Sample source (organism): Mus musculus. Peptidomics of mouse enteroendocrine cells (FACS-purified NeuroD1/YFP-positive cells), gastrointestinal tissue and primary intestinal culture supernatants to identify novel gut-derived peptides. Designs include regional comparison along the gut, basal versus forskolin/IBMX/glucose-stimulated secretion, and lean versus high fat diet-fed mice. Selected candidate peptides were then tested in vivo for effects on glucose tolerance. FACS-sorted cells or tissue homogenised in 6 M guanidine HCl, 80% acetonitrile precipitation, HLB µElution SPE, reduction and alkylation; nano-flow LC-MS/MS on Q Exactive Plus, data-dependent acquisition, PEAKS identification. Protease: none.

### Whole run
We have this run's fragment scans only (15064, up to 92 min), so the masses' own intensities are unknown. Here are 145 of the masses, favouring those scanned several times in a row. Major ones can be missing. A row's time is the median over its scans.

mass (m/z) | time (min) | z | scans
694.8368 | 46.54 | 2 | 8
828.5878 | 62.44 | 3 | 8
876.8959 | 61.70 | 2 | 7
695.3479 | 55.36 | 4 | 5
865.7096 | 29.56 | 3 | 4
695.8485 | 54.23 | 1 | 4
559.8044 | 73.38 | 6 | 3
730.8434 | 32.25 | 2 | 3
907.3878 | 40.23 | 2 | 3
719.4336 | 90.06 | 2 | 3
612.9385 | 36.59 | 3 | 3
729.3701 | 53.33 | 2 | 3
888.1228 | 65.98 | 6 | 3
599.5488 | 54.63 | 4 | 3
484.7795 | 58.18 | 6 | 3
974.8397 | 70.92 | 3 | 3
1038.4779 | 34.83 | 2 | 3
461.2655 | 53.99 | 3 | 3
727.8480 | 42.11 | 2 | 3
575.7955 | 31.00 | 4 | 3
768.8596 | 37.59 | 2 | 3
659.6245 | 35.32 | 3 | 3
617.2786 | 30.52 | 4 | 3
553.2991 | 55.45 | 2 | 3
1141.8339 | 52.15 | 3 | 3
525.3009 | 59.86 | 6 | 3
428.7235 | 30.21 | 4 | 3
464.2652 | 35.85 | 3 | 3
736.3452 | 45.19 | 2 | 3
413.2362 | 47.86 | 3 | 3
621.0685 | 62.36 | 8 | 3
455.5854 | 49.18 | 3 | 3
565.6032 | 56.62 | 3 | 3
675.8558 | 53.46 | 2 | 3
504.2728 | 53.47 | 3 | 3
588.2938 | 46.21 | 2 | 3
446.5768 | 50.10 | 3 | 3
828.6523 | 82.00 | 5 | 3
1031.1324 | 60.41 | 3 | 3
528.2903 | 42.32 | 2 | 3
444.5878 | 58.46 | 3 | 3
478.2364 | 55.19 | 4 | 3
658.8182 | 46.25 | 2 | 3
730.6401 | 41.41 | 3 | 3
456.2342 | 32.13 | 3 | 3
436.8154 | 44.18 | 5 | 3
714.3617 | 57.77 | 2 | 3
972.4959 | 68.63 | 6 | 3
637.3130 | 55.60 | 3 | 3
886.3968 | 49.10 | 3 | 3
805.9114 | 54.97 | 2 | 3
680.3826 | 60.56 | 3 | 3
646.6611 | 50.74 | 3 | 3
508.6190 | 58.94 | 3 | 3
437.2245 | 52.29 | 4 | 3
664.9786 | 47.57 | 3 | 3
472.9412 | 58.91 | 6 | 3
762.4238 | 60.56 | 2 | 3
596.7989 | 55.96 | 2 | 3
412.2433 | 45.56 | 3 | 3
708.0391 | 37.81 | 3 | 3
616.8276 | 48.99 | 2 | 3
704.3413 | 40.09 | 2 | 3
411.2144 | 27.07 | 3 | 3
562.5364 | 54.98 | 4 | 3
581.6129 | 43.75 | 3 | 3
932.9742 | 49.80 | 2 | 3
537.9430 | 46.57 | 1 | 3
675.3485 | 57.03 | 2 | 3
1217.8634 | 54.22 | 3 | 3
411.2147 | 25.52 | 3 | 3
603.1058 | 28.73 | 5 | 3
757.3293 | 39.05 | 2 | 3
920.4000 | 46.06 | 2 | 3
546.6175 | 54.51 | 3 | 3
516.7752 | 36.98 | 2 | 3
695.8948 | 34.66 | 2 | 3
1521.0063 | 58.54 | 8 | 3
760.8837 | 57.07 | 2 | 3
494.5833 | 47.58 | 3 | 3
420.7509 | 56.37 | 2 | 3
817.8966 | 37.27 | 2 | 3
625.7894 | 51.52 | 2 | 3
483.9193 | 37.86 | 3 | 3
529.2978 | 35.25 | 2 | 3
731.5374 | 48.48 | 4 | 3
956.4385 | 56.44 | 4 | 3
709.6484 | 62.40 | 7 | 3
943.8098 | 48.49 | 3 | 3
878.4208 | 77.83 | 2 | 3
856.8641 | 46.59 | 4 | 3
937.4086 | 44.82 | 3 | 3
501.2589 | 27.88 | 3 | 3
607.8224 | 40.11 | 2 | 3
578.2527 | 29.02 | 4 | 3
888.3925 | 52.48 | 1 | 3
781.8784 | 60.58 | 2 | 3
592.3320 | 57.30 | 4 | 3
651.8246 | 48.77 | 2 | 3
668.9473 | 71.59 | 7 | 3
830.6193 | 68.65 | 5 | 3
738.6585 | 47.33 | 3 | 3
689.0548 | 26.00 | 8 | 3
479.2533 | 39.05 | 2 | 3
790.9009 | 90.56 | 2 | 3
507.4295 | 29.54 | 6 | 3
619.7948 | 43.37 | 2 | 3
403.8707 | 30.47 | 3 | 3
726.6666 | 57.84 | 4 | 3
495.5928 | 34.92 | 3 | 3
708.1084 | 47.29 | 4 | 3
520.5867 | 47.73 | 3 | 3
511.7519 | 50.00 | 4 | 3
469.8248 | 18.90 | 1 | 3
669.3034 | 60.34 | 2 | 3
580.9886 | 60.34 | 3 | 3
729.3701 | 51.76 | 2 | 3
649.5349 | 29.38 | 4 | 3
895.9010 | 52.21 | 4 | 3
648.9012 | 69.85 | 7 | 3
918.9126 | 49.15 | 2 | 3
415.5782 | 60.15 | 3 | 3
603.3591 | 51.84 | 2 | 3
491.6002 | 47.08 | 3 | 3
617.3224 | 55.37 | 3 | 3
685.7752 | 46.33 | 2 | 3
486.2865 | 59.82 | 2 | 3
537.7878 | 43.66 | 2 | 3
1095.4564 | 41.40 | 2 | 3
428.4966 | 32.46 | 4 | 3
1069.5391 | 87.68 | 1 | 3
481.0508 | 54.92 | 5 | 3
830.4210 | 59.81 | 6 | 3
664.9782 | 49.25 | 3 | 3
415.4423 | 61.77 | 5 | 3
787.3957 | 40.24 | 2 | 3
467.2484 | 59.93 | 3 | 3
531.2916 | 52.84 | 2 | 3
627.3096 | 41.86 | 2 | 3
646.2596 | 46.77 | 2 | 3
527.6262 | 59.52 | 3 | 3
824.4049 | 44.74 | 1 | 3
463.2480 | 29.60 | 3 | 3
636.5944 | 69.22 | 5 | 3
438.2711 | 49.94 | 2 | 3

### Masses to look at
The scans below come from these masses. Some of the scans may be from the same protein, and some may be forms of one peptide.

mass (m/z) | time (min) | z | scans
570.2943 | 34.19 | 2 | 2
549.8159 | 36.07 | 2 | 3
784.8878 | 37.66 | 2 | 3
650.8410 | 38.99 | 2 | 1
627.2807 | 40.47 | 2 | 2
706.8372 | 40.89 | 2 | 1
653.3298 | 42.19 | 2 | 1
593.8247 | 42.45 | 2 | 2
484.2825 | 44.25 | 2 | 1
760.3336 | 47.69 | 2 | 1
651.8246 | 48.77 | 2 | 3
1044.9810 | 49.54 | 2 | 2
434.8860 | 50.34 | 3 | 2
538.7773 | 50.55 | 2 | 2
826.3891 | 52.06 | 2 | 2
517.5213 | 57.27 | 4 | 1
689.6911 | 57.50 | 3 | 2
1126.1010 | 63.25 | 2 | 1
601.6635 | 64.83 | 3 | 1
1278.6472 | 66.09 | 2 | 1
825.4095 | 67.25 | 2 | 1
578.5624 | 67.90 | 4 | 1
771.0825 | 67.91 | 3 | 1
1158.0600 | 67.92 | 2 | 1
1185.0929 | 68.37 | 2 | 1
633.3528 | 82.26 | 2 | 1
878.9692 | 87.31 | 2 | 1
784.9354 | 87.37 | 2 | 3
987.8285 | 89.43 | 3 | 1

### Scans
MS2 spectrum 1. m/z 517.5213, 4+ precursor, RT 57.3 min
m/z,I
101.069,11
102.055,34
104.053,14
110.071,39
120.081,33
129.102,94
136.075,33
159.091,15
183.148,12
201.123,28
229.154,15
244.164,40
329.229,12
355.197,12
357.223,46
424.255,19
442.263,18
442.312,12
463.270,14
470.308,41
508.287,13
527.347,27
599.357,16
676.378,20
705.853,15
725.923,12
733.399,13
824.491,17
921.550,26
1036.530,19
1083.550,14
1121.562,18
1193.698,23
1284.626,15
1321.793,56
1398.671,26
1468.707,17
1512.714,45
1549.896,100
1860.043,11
Leading candidate: RSLLEGQEAHYNNLPTPK, probability 99%
From: Keratin, type I cytoskeletal 19 (Krt19, P19001) (or a close relative)
Ion assignments: {"y1-H2O": 129.102, "b3": 357.223, "b13": 1512.714, "b4": 470.308, "y2": 244.164, "imm H": 110.071, "imm E": 102.055, "imm Y": 136.075, "b12": 1398.671, "y4-H2O": 424.255, "b10": 1121.562, "y4": 442.263, "y13": 1468.707, "b5": 599.357, "b11": 1284.626, "y9": 1083.550, "a3": 329.229, "a4": 442.312, "imm Q": 101.069}

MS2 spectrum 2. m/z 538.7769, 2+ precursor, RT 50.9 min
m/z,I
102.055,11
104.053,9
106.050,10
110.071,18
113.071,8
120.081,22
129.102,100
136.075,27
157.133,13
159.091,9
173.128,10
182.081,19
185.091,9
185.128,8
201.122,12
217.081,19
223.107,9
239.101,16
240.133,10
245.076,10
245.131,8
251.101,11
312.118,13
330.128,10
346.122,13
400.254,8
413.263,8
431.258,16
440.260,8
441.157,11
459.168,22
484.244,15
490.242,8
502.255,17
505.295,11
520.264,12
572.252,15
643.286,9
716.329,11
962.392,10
Leading candidate: [Acetyl]-ATDELASKLS, probability 99%
From: EF-hand domain-containing protein D2 (Efhd2, Q9D8Y0)
Ion assignments: {"b4": 459.168, "b5": 572.252, "b3-H2O": 312.118, "y2-H2O": 201.122, "b4-H2O": 441.157, "imm E": 102.055, "y5": 505.295, "b3": 330.128, "y1": 106.050, "b6": 643.286}

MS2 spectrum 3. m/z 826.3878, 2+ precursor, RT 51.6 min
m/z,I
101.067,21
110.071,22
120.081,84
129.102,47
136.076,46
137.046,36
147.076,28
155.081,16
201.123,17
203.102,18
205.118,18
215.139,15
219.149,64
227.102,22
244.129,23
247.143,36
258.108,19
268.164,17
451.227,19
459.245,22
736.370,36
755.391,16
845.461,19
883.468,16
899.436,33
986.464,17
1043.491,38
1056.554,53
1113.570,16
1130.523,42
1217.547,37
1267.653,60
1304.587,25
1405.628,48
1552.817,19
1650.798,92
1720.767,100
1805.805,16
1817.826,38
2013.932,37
Leading candidate: FVTSSSGSYGGVRGGSF, probability 99%
From: Keratin, type I cytoskeletal 19 (Krt19, P19001) (or a close relative)
Ion assignments: {"imm F": 120.081, "a2": 219.149, "y15": 1405.628, "imm Y": 136.076, "y12": 1130.523, "y11": 1043.491, "y13": 1217.547, "y8": 736.370, "b2": 247.143, "y9": 899.436, "y14": 1304.587, "y10": 986.464}

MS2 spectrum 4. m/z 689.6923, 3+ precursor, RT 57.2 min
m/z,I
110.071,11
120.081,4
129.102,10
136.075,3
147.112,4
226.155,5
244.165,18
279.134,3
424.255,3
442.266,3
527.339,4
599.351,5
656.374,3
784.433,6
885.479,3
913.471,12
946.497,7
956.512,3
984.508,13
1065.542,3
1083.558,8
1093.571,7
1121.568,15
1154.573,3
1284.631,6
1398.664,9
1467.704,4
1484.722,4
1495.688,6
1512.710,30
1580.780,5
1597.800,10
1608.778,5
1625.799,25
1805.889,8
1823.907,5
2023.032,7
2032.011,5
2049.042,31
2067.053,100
The same neutral mass as scan 1, in a different charge state and at about the same time. Shared peaks include scan 1's b5, b10, b11, b12, b13, y2, y4 and y9.
Leading candidate: RSLLEGQEAHYNNLPTPK, probability 99%
From: Keratin, type I cytoskeletal 19 (Krt19, P19001) (or a close relative)
Ion assignments: {"prec": 2067.053, "b13": 1512.710, "b14": 1625.799, "y2": 244.165, "b10": 1121.568, "b9": 984.508, "b8": 913.471, "imm H": 110.071, "y1-H2O": 129.102, "a14": 1597.800, "b12": 1398.664, "y9": 1083.558, "b16-H2O": 1805.889, "y8": 946.497, "a10": 1093.571, "b11": 1284.631, "b13-NH3": 1495.688, "b7": 784.433, "b5": 599.351, "y2-H2O": 226.155, "b14-NH3": 1608.778, "b16": 1823.907, "a13": 1484.722, "y1": 147.112, "y4-H2O": 424.255, "a8": 885.479, "imm Y": 136.075, "y4": 442.266, "a9": 956.512, "y9-H2O": 1065.542, "b6": 656.374}

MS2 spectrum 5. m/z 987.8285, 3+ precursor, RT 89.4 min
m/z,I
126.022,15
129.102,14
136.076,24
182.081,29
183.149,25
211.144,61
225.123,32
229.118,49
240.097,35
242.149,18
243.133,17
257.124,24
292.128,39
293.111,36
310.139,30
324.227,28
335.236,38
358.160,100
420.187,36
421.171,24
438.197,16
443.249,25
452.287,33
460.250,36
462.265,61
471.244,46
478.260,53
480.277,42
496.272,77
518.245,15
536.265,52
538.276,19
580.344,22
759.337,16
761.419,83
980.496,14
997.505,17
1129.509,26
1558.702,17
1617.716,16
Leading candidate: [Acetyl]-SLDIQC[Carbamidomethyl]EQLSDARWTELLPLIQQY, probability 90%
From: Ribonuclease inhibitor (Rnh1, Q91VI7)
Ion assignments: {"b3": 358.160, "y6": 761.419, "b4": 471.244, "y2-H2O": 292.128, "y2-NH3": 293.111, "y3-H2O": 420.187, "int PLIQ": 452.287, "b2-H2O": 225.123, "y2": 310.139, "y1": 182.081, "int LLP": 324.227, "b9": 1129.509, "a4": 443.249, "imm Y": 136.076, "y3-NH3": 421.171, "int PLIQQ": 580.344, "b13": 1558.702, "b2": 243.133, "y3": 438.197, "b6": 759.337}

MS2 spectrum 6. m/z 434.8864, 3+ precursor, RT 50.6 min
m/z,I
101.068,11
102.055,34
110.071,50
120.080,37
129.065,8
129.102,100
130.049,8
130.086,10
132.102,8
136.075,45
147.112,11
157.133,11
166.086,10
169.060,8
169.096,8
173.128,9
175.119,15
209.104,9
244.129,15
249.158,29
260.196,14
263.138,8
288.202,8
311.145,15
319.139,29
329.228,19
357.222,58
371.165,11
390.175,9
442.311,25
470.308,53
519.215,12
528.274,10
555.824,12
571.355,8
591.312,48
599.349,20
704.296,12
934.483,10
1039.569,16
Against scan 1, the neutral mass is about 764.42 Da lighter. Recurring here: scan 1's b3, b4 and b5. Shifted by that mass: scan 1's y9 to 319.139 (y2 here), y13 to 704.296 (y6 here).
Leading candidate: RSLLEGQEAHY, probability 99%
From: Keratin, type I cytoskeletal 19 (Krt19, P19001) (or a close relative)
Ion assignments: {"b3": 357.222, "b4": 470.308, "imm H": 110.071, "imm Y": 136.075, "imm E": 102.055, "y2": 319.139, "a4": 442.311, "b5": 599.349, "a3": 329.228, "y6": 704.296, "y4": 519.215, "y3": 390.175, "a5": 571.355}

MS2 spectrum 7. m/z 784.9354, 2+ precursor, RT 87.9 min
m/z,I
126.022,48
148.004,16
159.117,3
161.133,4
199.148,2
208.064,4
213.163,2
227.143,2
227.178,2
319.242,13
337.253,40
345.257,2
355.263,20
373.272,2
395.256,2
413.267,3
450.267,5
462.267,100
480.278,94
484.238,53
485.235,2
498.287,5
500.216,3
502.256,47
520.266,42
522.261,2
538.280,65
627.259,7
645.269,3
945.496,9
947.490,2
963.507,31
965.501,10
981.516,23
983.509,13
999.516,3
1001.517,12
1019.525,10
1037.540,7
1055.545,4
Leading candidate: unassigned

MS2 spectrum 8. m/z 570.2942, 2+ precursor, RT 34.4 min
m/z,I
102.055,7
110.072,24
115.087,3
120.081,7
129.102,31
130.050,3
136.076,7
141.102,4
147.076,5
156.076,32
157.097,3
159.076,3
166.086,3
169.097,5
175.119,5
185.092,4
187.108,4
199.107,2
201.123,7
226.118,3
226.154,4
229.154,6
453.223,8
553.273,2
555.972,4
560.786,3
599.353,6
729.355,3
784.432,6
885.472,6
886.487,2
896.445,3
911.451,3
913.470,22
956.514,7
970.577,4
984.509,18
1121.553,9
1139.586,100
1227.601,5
Against scan 4, the neutral mass is about 927.48 Da lighter. Recurring here: scan 4's b5, b7, b8 and b9. Shifted by that mass: that scan's y9 to 156.076 (y1 here).
Leading candidate: RSLLEGQEAH, probability 99%
From: Keratin, type I cytoskeletal 19 (Krt19, P19001) (or a close relative)
Ion assignments: {"prec": 1139.586, "y1": 156.076, "imm H": 110.072, "b8": 913.470, "b9": 984.509, "a9": 956.514, "imm E": 102.055, "b7": 784.432, "b5": 599.353, "a8": 885.472, "y8": 896.445}

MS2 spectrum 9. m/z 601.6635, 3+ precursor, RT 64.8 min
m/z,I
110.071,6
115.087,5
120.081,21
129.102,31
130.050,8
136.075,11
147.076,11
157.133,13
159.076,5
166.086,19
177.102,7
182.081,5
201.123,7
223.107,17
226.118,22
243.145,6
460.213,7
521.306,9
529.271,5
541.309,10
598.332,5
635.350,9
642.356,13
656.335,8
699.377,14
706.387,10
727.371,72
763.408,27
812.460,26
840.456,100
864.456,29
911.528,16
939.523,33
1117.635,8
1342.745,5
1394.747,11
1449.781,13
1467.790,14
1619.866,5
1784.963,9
Leading candidate: [Acetyl]-SSSRPVALVTGANKGIGF, probability 99%
From: Carbonyl reductase [NADPH] 1 (Cbr1, P48758)
Ion assignments: {"b8": 840.456, "b7": 727.371, "b9": 939.523, "y9": 864.456, "y8": 763.408, "a8": 812.460, "imm F": 120.081, "y1": 166.086, "y2": 223.107, "a9": 911.528, "a7": 699.377, "b15": 1467.790, "b15-H2O": 1449.781, "y7": 706.387, "y6": 635.350, "y5": 521.306, "b6": 656.335, "b1": 130.050, "int VT": 201.123, "b4": 460.213, "int NK": 243.145, "int TG": 159.076}

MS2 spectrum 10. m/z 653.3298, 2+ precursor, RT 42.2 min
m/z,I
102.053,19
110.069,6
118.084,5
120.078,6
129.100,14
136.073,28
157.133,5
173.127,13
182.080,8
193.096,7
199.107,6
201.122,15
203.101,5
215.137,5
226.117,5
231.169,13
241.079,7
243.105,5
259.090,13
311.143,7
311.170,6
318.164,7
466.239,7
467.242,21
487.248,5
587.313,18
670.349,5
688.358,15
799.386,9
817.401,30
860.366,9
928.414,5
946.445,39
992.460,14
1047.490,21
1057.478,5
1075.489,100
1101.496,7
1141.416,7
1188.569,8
Leading candidate: RSETITEEELV, probability 99%
From: Carbonyl reductase [NADPH] 1 (Cbr1, P48758)
Ion assignments: {"b9": 1075.489, "b8": 946.445, "b7": 817.401, "a9": 1047.490, "b5": 587.313, "b6": 688.358, "y2": 231.169, "int EE": 259.090, "b7-H2O": 799.386, "b10": 1188.569, "int EE-H2O": 241.079, "int TI": 215.137, "b6-H2O": 670.349, "b9-H2O": 1057.478}

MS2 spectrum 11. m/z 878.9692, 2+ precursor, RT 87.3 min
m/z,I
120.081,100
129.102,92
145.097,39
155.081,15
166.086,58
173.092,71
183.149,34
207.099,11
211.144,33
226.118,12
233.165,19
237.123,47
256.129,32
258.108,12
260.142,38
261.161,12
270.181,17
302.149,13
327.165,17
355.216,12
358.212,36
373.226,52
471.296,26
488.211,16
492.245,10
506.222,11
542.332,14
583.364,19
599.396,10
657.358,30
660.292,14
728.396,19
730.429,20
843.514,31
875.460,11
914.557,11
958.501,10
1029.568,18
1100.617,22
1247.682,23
Leading candidate: MKLPIFIADAFTATAF, probability 99%
From: Phenazine biosynthesis-like domain-containing protein 1 (Pbld1, Q9DCG6) (or a close relative)
Ion assignments: {"imm F": 120.081, "int TA": 173.092, "y1": 166.086, "b3": 373.226, "y2": 237.123, "int TA-CO": 145.097, "b2": 260.142, "int PIF": 358.212, "int LP-CO": 183.149, "int LP": 211.144, "b7": 843.514, "int PIFIAD": 657.358, "int LPIF": 471.296, "b11": 1247.682, "b10": 1100.617, "b6": 730.429, "int IF-CO": 233.165, "b5": 583.364, "b9": 1029.568, "int TA-H2O": 155.081, "int PIFIA": 542.332, "int ADA": 258.108, "b3-H2O": 355.216, "int IF": 261.161, "b8": 914.557, "y5-H2O": 492.245}

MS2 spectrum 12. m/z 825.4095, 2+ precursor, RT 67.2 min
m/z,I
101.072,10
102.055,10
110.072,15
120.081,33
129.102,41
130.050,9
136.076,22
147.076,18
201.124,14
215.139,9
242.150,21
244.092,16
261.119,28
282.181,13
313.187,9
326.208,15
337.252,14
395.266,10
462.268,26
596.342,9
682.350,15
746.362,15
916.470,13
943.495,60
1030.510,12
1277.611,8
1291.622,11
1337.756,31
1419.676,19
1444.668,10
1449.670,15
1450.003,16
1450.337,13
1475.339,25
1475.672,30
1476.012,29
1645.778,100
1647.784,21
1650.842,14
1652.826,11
Leading candidate: SLSQALEDVSRGGSPF, probability 40% or none of these, probability 60%
From: Nuclear receptor coactivator 5 (Ncoa5, Q91W39), if the peptide is right
Ion assignments: {"imm F": 120.081, "y14": 1449.670, "b2": 201.124, "b10": 1030.510, "imm E": 102.055, "imm Q": 101.072}

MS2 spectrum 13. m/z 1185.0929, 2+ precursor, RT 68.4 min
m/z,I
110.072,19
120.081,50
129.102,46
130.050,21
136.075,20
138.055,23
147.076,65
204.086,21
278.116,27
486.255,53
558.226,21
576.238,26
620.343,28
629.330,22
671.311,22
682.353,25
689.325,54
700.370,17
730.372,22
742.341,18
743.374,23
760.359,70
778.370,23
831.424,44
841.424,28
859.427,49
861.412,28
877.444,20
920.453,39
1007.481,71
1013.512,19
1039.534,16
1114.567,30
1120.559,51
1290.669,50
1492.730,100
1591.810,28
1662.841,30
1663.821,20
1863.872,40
Leading candidate: GGSFSGTLAVSDGLLSGNEKITMQ, probability 90%
From: Keratin, type I cytoskeletal 19 (Krt19, P19001) (or a close relative)
Ion assignments: {"y14": 1492.730, "y9": 1007.481, "b9-H2O": 760.359, "y1": 147.076, "b8-H2O": 689.325, "y10": 1120.559, "y12": 1290.669, "imm F": 120.081, "b10-H2O": 859.427, "y8": 920.453, "y16": 1662.841, "y15": 1591.810, "y5": 620.343, "y2": 278.116, "b7-H2O": 576.238, "b9": 778.370, "y1-NH3": 130.050, "b10": 877.444}

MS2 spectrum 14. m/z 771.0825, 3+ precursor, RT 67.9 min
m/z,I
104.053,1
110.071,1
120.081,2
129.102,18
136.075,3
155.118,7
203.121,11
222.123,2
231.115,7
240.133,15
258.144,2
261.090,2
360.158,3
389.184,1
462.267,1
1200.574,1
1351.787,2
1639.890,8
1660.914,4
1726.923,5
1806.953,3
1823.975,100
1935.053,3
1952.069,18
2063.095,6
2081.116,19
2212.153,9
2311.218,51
Leading candidate: VMEKPSPLLVGREFVRQYY, probability 90%
From: Ras GTPase-activating protein-binding protein 1 (G3bp1, P97855) (or a close relative)
Ion assignments: {"y15": 1823.975, "prec": 2311.218, "y17": 2081.116, "y16": 1952.069, "int EK-H2O": 240.133, "a2": 203.121, "y18": 2212.153, "y13": 1639.890, "b2": 231.115, "y17-H2O": 2063.095, "y14": 1726.923, "y15-NH3": 1806.953, "imm Y": 136.075, "b3": 360.158, "y16-NH3": 1935.053, "int EK": 258.144, "imm F": 120.081, "int ME": 261.090, "int MEK": 389.184, "y9-NH3": 1200.574, "imm M": 104.053}

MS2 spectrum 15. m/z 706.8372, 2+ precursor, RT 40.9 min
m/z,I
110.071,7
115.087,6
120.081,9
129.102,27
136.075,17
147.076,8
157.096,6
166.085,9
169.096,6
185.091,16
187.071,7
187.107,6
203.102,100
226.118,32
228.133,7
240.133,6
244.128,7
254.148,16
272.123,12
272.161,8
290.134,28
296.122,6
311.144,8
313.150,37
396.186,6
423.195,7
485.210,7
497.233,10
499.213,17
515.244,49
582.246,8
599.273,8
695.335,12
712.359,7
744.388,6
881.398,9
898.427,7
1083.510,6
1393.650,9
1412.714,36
Leading candidate: ADLNQGIGEPQSPS, probability 90%
From: EF-hand domain-containing protein D2 (Efhd2, Q9D8Y0)
Ion assignments: {"y2": 203.102, "y5": 515.244, "int PQS": 313.150, "int PQ": 226.118, "y3": 290.134, "y2-H2O": 185.091, "y3-H2O": 272.123, "b7-NH3": 695.335, "y5-H2O": 497.233, "b9-NH3": 881.398, "a3": 272.161, "b6": 599.273, "b6-NH3": 582.246, "int LN": 228.133, "b9": 898.427, "b2": 187.071, "b7": 712.359, "b4-H2O": 396.186}

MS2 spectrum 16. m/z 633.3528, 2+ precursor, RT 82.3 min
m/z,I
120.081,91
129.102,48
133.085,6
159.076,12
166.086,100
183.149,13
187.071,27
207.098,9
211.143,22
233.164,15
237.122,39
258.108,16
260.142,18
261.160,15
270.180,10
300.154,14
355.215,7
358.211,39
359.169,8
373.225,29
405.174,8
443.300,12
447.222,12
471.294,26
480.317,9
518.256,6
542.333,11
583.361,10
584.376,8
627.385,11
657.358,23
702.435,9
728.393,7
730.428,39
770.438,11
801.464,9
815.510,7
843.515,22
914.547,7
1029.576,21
Compared with scan 11, this peptide measures about 491.23 Da lighter. The peaks in common include that scan's b3, b5, b6, b7, b8, b9, y1 and y2.
Leading candidate: MKLPIFIADAF, probability 99%
From: Phenazine biosynthesis-like domain-containing protein 1 (Pbld1, Q9DCG6) (or a close relative)
Ion assignments: {"y1": 166.086, "imm F": 120.081, "y2": 237.122, "b6": 730.428, "int PIF": 358.211, "b3": 373.225, "int AD": 187.071, "int LPIF": 471.294, "int PIFIAD": 657.358, "b7": 843.515, "int LP": 211.143, "b9": 1029.576, "b2": 260.142, "int ADA": 258.108, "int IF-CO": 233.164, "int IF": 261.160, "int IAD": 300.154, "int LP-CO": 183.149, "int FIAD": 447.222, "int AD-CO": 159.076, "int PIFIA": 542.333, "b5": 583.361, "a6": 702.435, "y4-H2O": 405.174, "b3-H2O": 355.215, "b8": 914.547, "y5-H2O": 518.256}

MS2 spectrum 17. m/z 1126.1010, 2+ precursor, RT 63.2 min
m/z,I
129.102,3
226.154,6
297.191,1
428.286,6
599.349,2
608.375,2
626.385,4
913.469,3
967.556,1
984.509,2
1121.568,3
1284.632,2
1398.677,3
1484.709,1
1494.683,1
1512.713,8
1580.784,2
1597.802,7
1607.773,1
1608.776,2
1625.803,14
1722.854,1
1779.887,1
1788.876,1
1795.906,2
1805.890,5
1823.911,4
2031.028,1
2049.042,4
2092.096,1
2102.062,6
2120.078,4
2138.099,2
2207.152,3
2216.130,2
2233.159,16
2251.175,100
Compared with scan 1, the neutral mass is about 184.13 Da heavier. Recurring here: that scan's b5, b10, b11, b12 and b13. Moved by the same mass: that scan's y2 to 428.286 (y4 here), y4 to 626.385 (y6 here).
Leading candidate: RSLLEGQEAHYNNLPTPKAI, probability 99%
From: Keratin, type I cytoskeletal 19 (Krt19, P19001) (or a close relative)
Ion assignments: {"prec": 2251.175, "b14": 1625.803, "b13": 1512.713, "a14": 1597.802, "b19-H2O": 2102.062, "y4": 428.286, "b16-H2O": 1805.890, "b18": 2049.042, "y6": 626.385, "b19": 2120.078, "b16": 1823.911, "b10": 1121.568, "b12": 1398.677, "b8": 913.469, "b11": 1284.632, "b5": 599.349, "b9": 984.509, "b14-NH3": 1608.776, "y6-H2O": 608.375, "a16": 1795.906, "b14-H2O": 1607.773, "b18-H2O": 2031.028, "b15": 1722.854, "int PKA": 297.191, "a19": 2092.096, "y9": 967.556}

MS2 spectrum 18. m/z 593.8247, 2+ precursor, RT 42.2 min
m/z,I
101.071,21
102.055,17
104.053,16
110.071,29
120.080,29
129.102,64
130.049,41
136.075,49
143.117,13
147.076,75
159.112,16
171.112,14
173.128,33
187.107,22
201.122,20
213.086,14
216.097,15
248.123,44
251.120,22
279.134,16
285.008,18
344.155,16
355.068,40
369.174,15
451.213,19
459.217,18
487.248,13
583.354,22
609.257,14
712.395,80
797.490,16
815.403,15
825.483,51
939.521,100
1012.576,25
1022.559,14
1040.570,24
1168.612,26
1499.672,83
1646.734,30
Leading candidate: LARIEELNTQ, probability 99%
From: Keratin, type I cytoskeletal 19 (Krt19, P19001) (or a close relative)
Ion assignments: {"b8": 939.521, "b6": 712.395, "y1": 147.076, "b7": 825.483, "y2": 248.123, "y1-NH3": 130.049, "a9": 1012.576, "b9": 1040.570, "b5": 583.354, "imm Q": 101.071, "imm E": 102.055, "y3-H2O": 344.155, "b9-H2O": 1022.559}

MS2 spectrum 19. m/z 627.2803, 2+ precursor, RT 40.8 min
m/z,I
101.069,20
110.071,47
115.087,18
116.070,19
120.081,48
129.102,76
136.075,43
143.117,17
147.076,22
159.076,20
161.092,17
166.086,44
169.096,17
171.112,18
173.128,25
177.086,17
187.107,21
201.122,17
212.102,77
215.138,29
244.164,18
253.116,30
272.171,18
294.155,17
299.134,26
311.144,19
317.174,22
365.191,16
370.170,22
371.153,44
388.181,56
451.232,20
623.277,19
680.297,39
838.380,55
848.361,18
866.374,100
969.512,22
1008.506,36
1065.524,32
Leading candidate: GVHAEEGWPNSA, probability 99%
From: Carbonyl reductase [NADPH] 1 (Cbr1, P48758)
Ion assignments: {"b8": 866.374, "a2": 129.102, "y4": 388.181, "a8": 838.380, "imm H": 110.071, "y4-NH3": 371.153, "b7": 680.297, "int PNS": 299.134, "y4-H2O": 370.170, "y2-H2O": 159.076, "b6": 623.277, "b8-H2O": 848.361, "b3": 294.155, "y2": 177.086, "b4": 365.191}

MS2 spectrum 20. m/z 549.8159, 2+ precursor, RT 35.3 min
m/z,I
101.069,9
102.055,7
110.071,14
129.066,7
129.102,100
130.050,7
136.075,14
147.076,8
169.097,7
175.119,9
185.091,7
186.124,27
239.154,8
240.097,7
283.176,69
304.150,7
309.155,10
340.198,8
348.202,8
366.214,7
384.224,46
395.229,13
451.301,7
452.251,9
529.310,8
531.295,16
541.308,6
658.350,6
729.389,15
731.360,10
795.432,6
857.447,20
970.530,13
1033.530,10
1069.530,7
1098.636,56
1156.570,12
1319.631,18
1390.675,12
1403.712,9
Leading candidate: KLQAEGLSPR, probability 90%
From: Carbonyl reductase [NADPH] 1 (Cbr1, P48758)
Ion assignments: {"y8": 857.447, "y7": 729.389, "y9": 970.530, "y1": 175.119, "y5": 529.310, "imm E": 102.055, "prec-NH3²⁺": 541.308, "y6": 658.350}

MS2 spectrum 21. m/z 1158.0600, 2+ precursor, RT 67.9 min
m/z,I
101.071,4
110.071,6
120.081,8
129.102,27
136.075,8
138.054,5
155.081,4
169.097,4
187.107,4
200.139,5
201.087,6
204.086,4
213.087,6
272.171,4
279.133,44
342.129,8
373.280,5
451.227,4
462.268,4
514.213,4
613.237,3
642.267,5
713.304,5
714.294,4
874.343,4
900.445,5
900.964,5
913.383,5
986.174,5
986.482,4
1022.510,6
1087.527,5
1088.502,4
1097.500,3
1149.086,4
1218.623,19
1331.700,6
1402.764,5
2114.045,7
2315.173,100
Leading candidate: AEAPDETAQALGSADDELSAKLL, probability 90%
From: EF-hand domain-containing protein D2 (Efhd2, Q9D8Y0)
Ion assignments: {"y12": 1218.623, "y13": 1331.700, "b2": 201.087, "y20²⁺": 1022.510, "y3": 373.280, "y14": 1402.764, "b9": 913.383, "b7": 714.294, "imm Q": 101.071, "b6": 613.237, "b11": 1097.500}

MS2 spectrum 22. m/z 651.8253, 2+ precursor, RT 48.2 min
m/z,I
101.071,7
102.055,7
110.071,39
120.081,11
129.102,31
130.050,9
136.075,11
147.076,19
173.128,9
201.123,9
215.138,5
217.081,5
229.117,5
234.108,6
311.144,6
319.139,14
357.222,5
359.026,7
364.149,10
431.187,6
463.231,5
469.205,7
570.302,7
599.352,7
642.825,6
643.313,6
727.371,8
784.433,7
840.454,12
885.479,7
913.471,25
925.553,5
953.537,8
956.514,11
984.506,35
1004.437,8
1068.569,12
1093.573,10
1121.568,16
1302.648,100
The same neutral mass as scan 6, in a different charge state, but 2 min earlier. Recurring here: scan 6's b3, b5 and y2.
Leading candidate: RSLLEGQEAHY, probability 99%
From: Keratin, type I cytoskeletal 19 (Krt19, P19001) (or a close relative)
Ion assignments: {"prec": 1302.648, "imm H": 110.071, "b9": 984.506, "b8": 913.471, "b10": 1121.568, "y2": 319.139, "imm Y": 136.075, "a9": 956.514, "a10": 1093.573, "imm E": 102.055, "a8": 885.479, "b5": 599.352, "b7": 784.433, "imm Q": 101.071, "prec-H2O²⁺": 642.825, "prec-NH3²⁺": 643.313, "b3": 357.222}

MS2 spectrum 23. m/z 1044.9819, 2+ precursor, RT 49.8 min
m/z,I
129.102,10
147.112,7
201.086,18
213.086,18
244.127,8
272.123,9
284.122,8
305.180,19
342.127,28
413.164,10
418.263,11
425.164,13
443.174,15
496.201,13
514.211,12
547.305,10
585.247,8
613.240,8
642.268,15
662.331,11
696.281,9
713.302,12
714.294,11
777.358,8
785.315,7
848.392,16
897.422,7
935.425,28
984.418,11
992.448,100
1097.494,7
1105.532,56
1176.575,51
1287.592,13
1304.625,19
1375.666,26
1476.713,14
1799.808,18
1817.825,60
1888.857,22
Compared with scan 21, the neutral mass is about 226.16 Da lighter. Shared peaks include scan 21's b2, b6 and b7. Moved by the same mass: that scan's y12 to 992.448 (y10 here), y13 to 1105.532 (y11 here).
Leading candidate: AEAPDETAQALGSADDELSAK, probability 99%
From: EF-hand domain-containing protein D2 (Efhd2, Q9D8Y0)
Ion assignments: {"y10": 992.448, "y18": 1817.825, "y11": 1105.532, "y12": 1176.575, "int PDE": 342.127, "y9": 935.425, "y14": 1375.666, "y19": 1888.857, "y3": 305.180, "y13": 1304.625, "y18-H2O": 1799.808, "b2": 201.086, "int PD": 213.086, "y8": 848.392, "int PDET": 443.174, "int PDETAQ": 642.268, "y15": 1476.713, "y13-NH3": 1287.592, "int PDETA": 514.211, "y4": 418.263, "y6": 662.331, "b10": 984.418, "b7": 714.294, "y5": 547.305, "int EAPD": 413.164, "y1-H2O": 129.102, "b7-H2O": 696.281, "b3": 272.123, "a3": 244.127, "a6": 585.247, "b6": 613.240, "y7": 777.358, "int APD": 284.122, "y1": 147.112}

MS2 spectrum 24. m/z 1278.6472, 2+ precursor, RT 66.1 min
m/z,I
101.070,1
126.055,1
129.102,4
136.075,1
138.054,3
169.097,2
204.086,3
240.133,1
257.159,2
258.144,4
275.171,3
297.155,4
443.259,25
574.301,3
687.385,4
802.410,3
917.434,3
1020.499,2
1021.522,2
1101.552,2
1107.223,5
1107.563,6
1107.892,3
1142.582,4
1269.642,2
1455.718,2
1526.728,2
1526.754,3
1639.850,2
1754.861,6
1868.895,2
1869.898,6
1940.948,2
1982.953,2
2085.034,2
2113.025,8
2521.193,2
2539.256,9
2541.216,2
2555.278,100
Leading candidate: LIEMEQRLEQGQAIDDLMPAQK, probability 90%
From: Creatine kinase B-type (Ckb, Q04447)
Ion assignments: {"y4": 443.259, "b16": 1869.898, "b15": 1754.861, "int PAQ": 297.155, "b9": 1142.582, "y2-NH3": 258.144, "y1-H2O": 129.102, "y6": 687.385, "y2": 275.171, "y7": 802.410, "y5": 574.301, "y8": 917.434, "b13": 1526.754, "y14-NH3": 1526.728, "y2-H2O": 257.159, "prec-H2O²⁺": 1269.642, "b12": 1455.718, "b14": 1639.850, "y10": 1101.552, "y17": 1940.948, "b17": 1982.953, "imm Q": 101.070}

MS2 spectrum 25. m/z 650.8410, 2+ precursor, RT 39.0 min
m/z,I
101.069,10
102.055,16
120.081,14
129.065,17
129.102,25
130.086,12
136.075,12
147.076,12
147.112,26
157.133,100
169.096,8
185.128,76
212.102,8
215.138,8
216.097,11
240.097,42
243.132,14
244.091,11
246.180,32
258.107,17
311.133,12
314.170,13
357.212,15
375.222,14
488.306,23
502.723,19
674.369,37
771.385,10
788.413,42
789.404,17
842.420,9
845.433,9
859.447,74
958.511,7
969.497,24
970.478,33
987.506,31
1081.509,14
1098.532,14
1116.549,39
Leading candidate: ALEQANGELEVK, probability 99%
From: Keratin, type I cytoskeletal 19 (Krt19, P19001) (or a close relative)
Ion assignments: {"a2": 157.133, "b2": 185.128, "y8": 859.447, "y7": 788.413, "int EQ-H2O": 240.097, "y10": 1116.549, "y6": 674.369, "y9-NH3": 970.478, "y2": 246.180, "y9": 987.506, "y1": 147.112, "y1-H2O": 129.102, "y9-H2O": 969.497, "y4": 488.306, "int EQ": 258.107, "imm E": 102.055, "y3-H2O": 357.212, "y10-H2O": 1098.532, "int LE": 243.132, "y3": 375.222, "b3": 314.170, "y1-NH3": 130.086, "y7-NH3": 771.385, "y8-NH3": 842.420, "int LE-CO": 215.138}

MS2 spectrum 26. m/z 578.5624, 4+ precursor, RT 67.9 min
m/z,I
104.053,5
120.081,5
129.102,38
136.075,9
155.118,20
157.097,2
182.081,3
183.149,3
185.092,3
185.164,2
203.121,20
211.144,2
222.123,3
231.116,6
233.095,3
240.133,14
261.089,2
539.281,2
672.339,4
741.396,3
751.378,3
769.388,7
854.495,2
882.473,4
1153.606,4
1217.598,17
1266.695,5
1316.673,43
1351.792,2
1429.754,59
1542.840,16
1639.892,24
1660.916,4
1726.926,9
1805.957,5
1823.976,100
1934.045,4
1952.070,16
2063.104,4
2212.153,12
Same neutral mass as scan 14, at another charge and at about the same time. Recurring here: that scan's b2, y13, y14, y15, y16 and y18.
Leading candidate: VMEKPSPLLVGREFVRQYY, probability 99%
From: Ras GTPase-activating protein-binding protein 1 (G3bp1, P97855) (or a close relative)
Ion assignments: {"y15": 1823.976, "y11": 1429.754, "y10": 1316.673, "int VG-CO": 129.102, "y13": 1639.892, "a2": 203.121, "y9": 1217.598, "y16": 1952.070, "y12": 1542.840, "y18": 2212.153, "y14": 1726.926, "imm Y": 136.075, "b7": 769.388, "b2": 231.116, "y15-H2O": 1805.957, "imm F": 120.081, "imm M": 104.053, "y17-H2O": 2063.104, "b6": 672.339, "b8": 882.473, "y16-H2O": 1934.045, "b7-H2O": 751.378, "int PL-CO": 183.149, "y1": 182.081, "int ME-CO": 233.095, "a7": 741.396, "int PS": 185.092, "int ME": 261.089, "int PL": 211.144, "int VG": 157.097}

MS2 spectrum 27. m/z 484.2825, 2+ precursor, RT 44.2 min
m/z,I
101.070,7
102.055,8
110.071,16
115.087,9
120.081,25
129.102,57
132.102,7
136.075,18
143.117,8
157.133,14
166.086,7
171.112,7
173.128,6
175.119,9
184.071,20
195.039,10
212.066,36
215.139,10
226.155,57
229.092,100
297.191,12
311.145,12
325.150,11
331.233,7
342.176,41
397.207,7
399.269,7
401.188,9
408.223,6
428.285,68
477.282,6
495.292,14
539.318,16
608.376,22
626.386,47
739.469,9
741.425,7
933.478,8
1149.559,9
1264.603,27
Compared with scan 17, this peptide measures about 1283.64 Da lighter. Shared peaks include that scan's y4 and y6. Moved by the same mass: that scan's b14 to 342.176 (b3 here).
Leading candidate: NNLPTPKAI, probability 99%
From: Keratin, type I cytoskeletal 19 (Krt19, P19001) (or a close relative)
Ion assignments: {"b2": 229.092, "y4": 428.285, "int PK": 226.155, "y6": 626.386, "b3": 342.176, "b2-NH3": 212.066, "y6-H2O": 608.376, "int PTPKA": 495.292, "int PKA": 297.191, "b3-NH3": 325.150, "y7": 739.469, "y3": 331.233, "y1": 132.102}

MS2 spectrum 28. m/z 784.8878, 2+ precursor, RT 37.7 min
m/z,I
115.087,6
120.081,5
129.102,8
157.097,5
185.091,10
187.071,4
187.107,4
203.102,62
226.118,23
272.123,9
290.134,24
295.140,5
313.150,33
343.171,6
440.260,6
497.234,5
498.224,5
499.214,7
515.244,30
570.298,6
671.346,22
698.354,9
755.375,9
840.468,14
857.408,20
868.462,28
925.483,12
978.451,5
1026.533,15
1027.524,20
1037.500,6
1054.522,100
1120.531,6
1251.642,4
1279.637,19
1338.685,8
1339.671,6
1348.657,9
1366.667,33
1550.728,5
Compared with scan 15, this peptide measures about 156.10 Da heavier. Shared peaks include that scan's y2, y3 and y5. Moved by the same mass: scan 15's b2 to 343.171 (b3 here), b6 to 755.375 (b7 here), b7 to 868.462 (b8 here), b9 to 1054.522 (b10 here).
Leading candidate: RADLNQGIGEPQSPS, probability 99%
From: EF-hand domain-containing protein D2 (Efhd2, Q9D8Y0)
Ion assignments: {"b10": 1054.522, "y2": 203.102, "b13": 1366.667, "int PQS": 313.150, "y5": 515.244, "b8": 868.462, "y3": 290.134, "int PQ": 226.118, "b12": 1279.637, "a10": 1026.533, "a8": 840.468, "b9": 925.483, "y2-H2O": 185.091, "b6": 698.354, "b7": 755.375, "b13-H2O": 1348.657, "y3-H2O": 272.123, "b10-NH3": 1037.500, "b3": 343.171, "b5": 570.298, "int PQS-H2O": 295.140, "y5-H2O": 497.234, "int AD": 187.071, "a12": 1251.642}

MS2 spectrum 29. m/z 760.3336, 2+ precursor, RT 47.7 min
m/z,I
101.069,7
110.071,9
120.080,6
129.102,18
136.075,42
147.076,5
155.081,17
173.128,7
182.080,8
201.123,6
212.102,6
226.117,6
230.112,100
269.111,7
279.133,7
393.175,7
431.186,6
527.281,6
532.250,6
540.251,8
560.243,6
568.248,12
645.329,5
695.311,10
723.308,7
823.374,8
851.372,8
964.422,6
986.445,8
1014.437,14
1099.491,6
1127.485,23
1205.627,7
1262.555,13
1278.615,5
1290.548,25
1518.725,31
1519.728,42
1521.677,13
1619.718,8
Leading candidate: [Acetyl]-AYPGHPGAGGGYYPGG, probability 90%
From: Sorcin (Sri, Q6P069)
Ion assignments: {"y3": 230.112, "imm Y": 136.075, "b13": 1290.548, "b12": 1127.485, "int PG": 155.081, "a13": 1262.555, "b5": 568.248, "imm H": 110.071, "a5": 540.251, "y4": 393.175, "b11": 964.422, "int PGA": 226.117, "b4": 431.186, "y3-H2O": 212.102, "a12": 1099.491}

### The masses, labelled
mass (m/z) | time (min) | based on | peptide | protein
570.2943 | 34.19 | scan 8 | RSLLEGQEAH | Krt19 (or a close relative)
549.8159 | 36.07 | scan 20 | KLQAEGLSPR | Cbr1
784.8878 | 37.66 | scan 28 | RADLNQGIGEPQSPS | Efhd2
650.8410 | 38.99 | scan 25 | ALEQANGELEVK | Krt19 (or a close relative)
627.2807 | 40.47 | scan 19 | GVHAEEGWPNSA | Cbr1
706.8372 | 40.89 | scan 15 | ADLNQGIGEPQSPS | Efhd2
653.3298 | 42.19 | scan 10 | RSETITEEELV | Cbr1
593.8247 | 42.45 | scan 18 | LARIEELNTQ | Krt19 (or a close relative)
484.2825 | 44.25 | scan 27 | NNLPTPKAI | Krt19 (or a close relative)
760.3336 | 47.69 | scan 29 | [Acetyl]-AYPGHPGAGGGYYPGG | Sri
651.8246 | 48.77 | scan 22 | RSLLEGQEAHY | Krt19 (or a close relative)
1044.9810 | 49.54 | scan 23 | AEAPDETAQALGSADDELSAK | Efhd2
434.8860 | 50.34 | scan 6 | RSLLEGQEAHY | Krt19 (or a close relative)
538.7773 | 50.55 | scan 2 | [Acetyl]-ATDELASKLS | Efhd2
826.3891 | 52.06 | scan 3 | FVTSSSGSYGGVRGGSF | Krt19 (or a close relative)
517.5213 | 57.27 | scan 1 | RSLLEGQEAHYNNLPTPK | Krt19 (or a close relative)
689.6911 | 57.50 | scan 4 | RSLLEGQEAHYNNLPTPK | Krt19 (or a close relative)
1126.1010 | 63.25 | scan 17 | RSLLEGQEAHYNNLPTPKAI | Krt19 (or a close relative)
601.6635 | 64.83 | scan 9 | [Acetyl]-SSSRPVALVTGANKGIGF | Cbr1
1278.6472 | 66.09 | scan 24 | LIEMEQRLEQGQAIDDLMPAQK | Ckb
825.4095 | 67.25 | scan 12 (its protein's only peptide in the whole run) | SLSQALEDVSRGGSPF (only a guess) | Ncoa5, if the peptide is right (rests on one peptide)
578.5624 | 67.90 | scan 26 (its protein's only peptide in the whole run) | VMEKPSPLLVGREFVRQYY | G3bp1 (or a close relative) (rests on one peptide)
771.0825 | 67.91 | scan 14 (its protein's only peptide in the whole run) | VMEKPSPLLVGREFVRQYY | G3bp1 (or a close relative) (rests on one peptide)
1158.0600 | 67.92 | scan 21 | AEAPDETAQALGSADDELSAKLL | Efhd2
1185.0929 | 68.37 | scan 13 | GGSFSGTLAVSDGLLSGNEKITMQ | Krt19 (or a close relative)
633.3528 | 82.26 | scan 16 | MKLPIFIADAF | Pbld1 (or a close relative)
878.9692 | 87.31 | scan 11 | MKLPIFIADAFTATAF | Pbld1 (or a close relative)
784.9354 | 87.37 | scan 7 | unknown | -
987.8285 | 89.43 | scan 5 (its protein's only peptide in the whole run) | [Acetyl]-SLDIQC[Carbamidomethyl]EQLSDARWTELLPLIQQY | Rnh1 (rests on one peptide)

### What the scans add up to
- Scans 1, 3, 4, 6, 8, 13, 17, 18, 22, 25 and 27: 9 peptides of Keratin, type I cytoskeletal 19 (Krt19, P19001). These scans cover residues 52-88, 103-114, 275-284 and 384-403 of its 403 residues.
- Scans 2, 15, 21, 23 and 28: 5 peptides of EF-hand domain-containing protein D2 (Efhd2, Q9D8Y0). These scans cover residues 2-11, 38-60 and 62-76 of its 240 residues.
- Scans 9, 10, 19 and 20: 4 peptides of Carbonyl reductase [NADPH] 1 (Cbr1, P48758). These scans cover residues 2-19, 49-58, 159-169 and 182-193 of its 277 residues.
- Scans 11 and 16: 2 peptides of Phenazine biosynthesis-like domain-containing protein 1 (Pbld1, Q9DCG6). These scans cover residues 1-16 of its 288 residues. Each could also come from a close relative.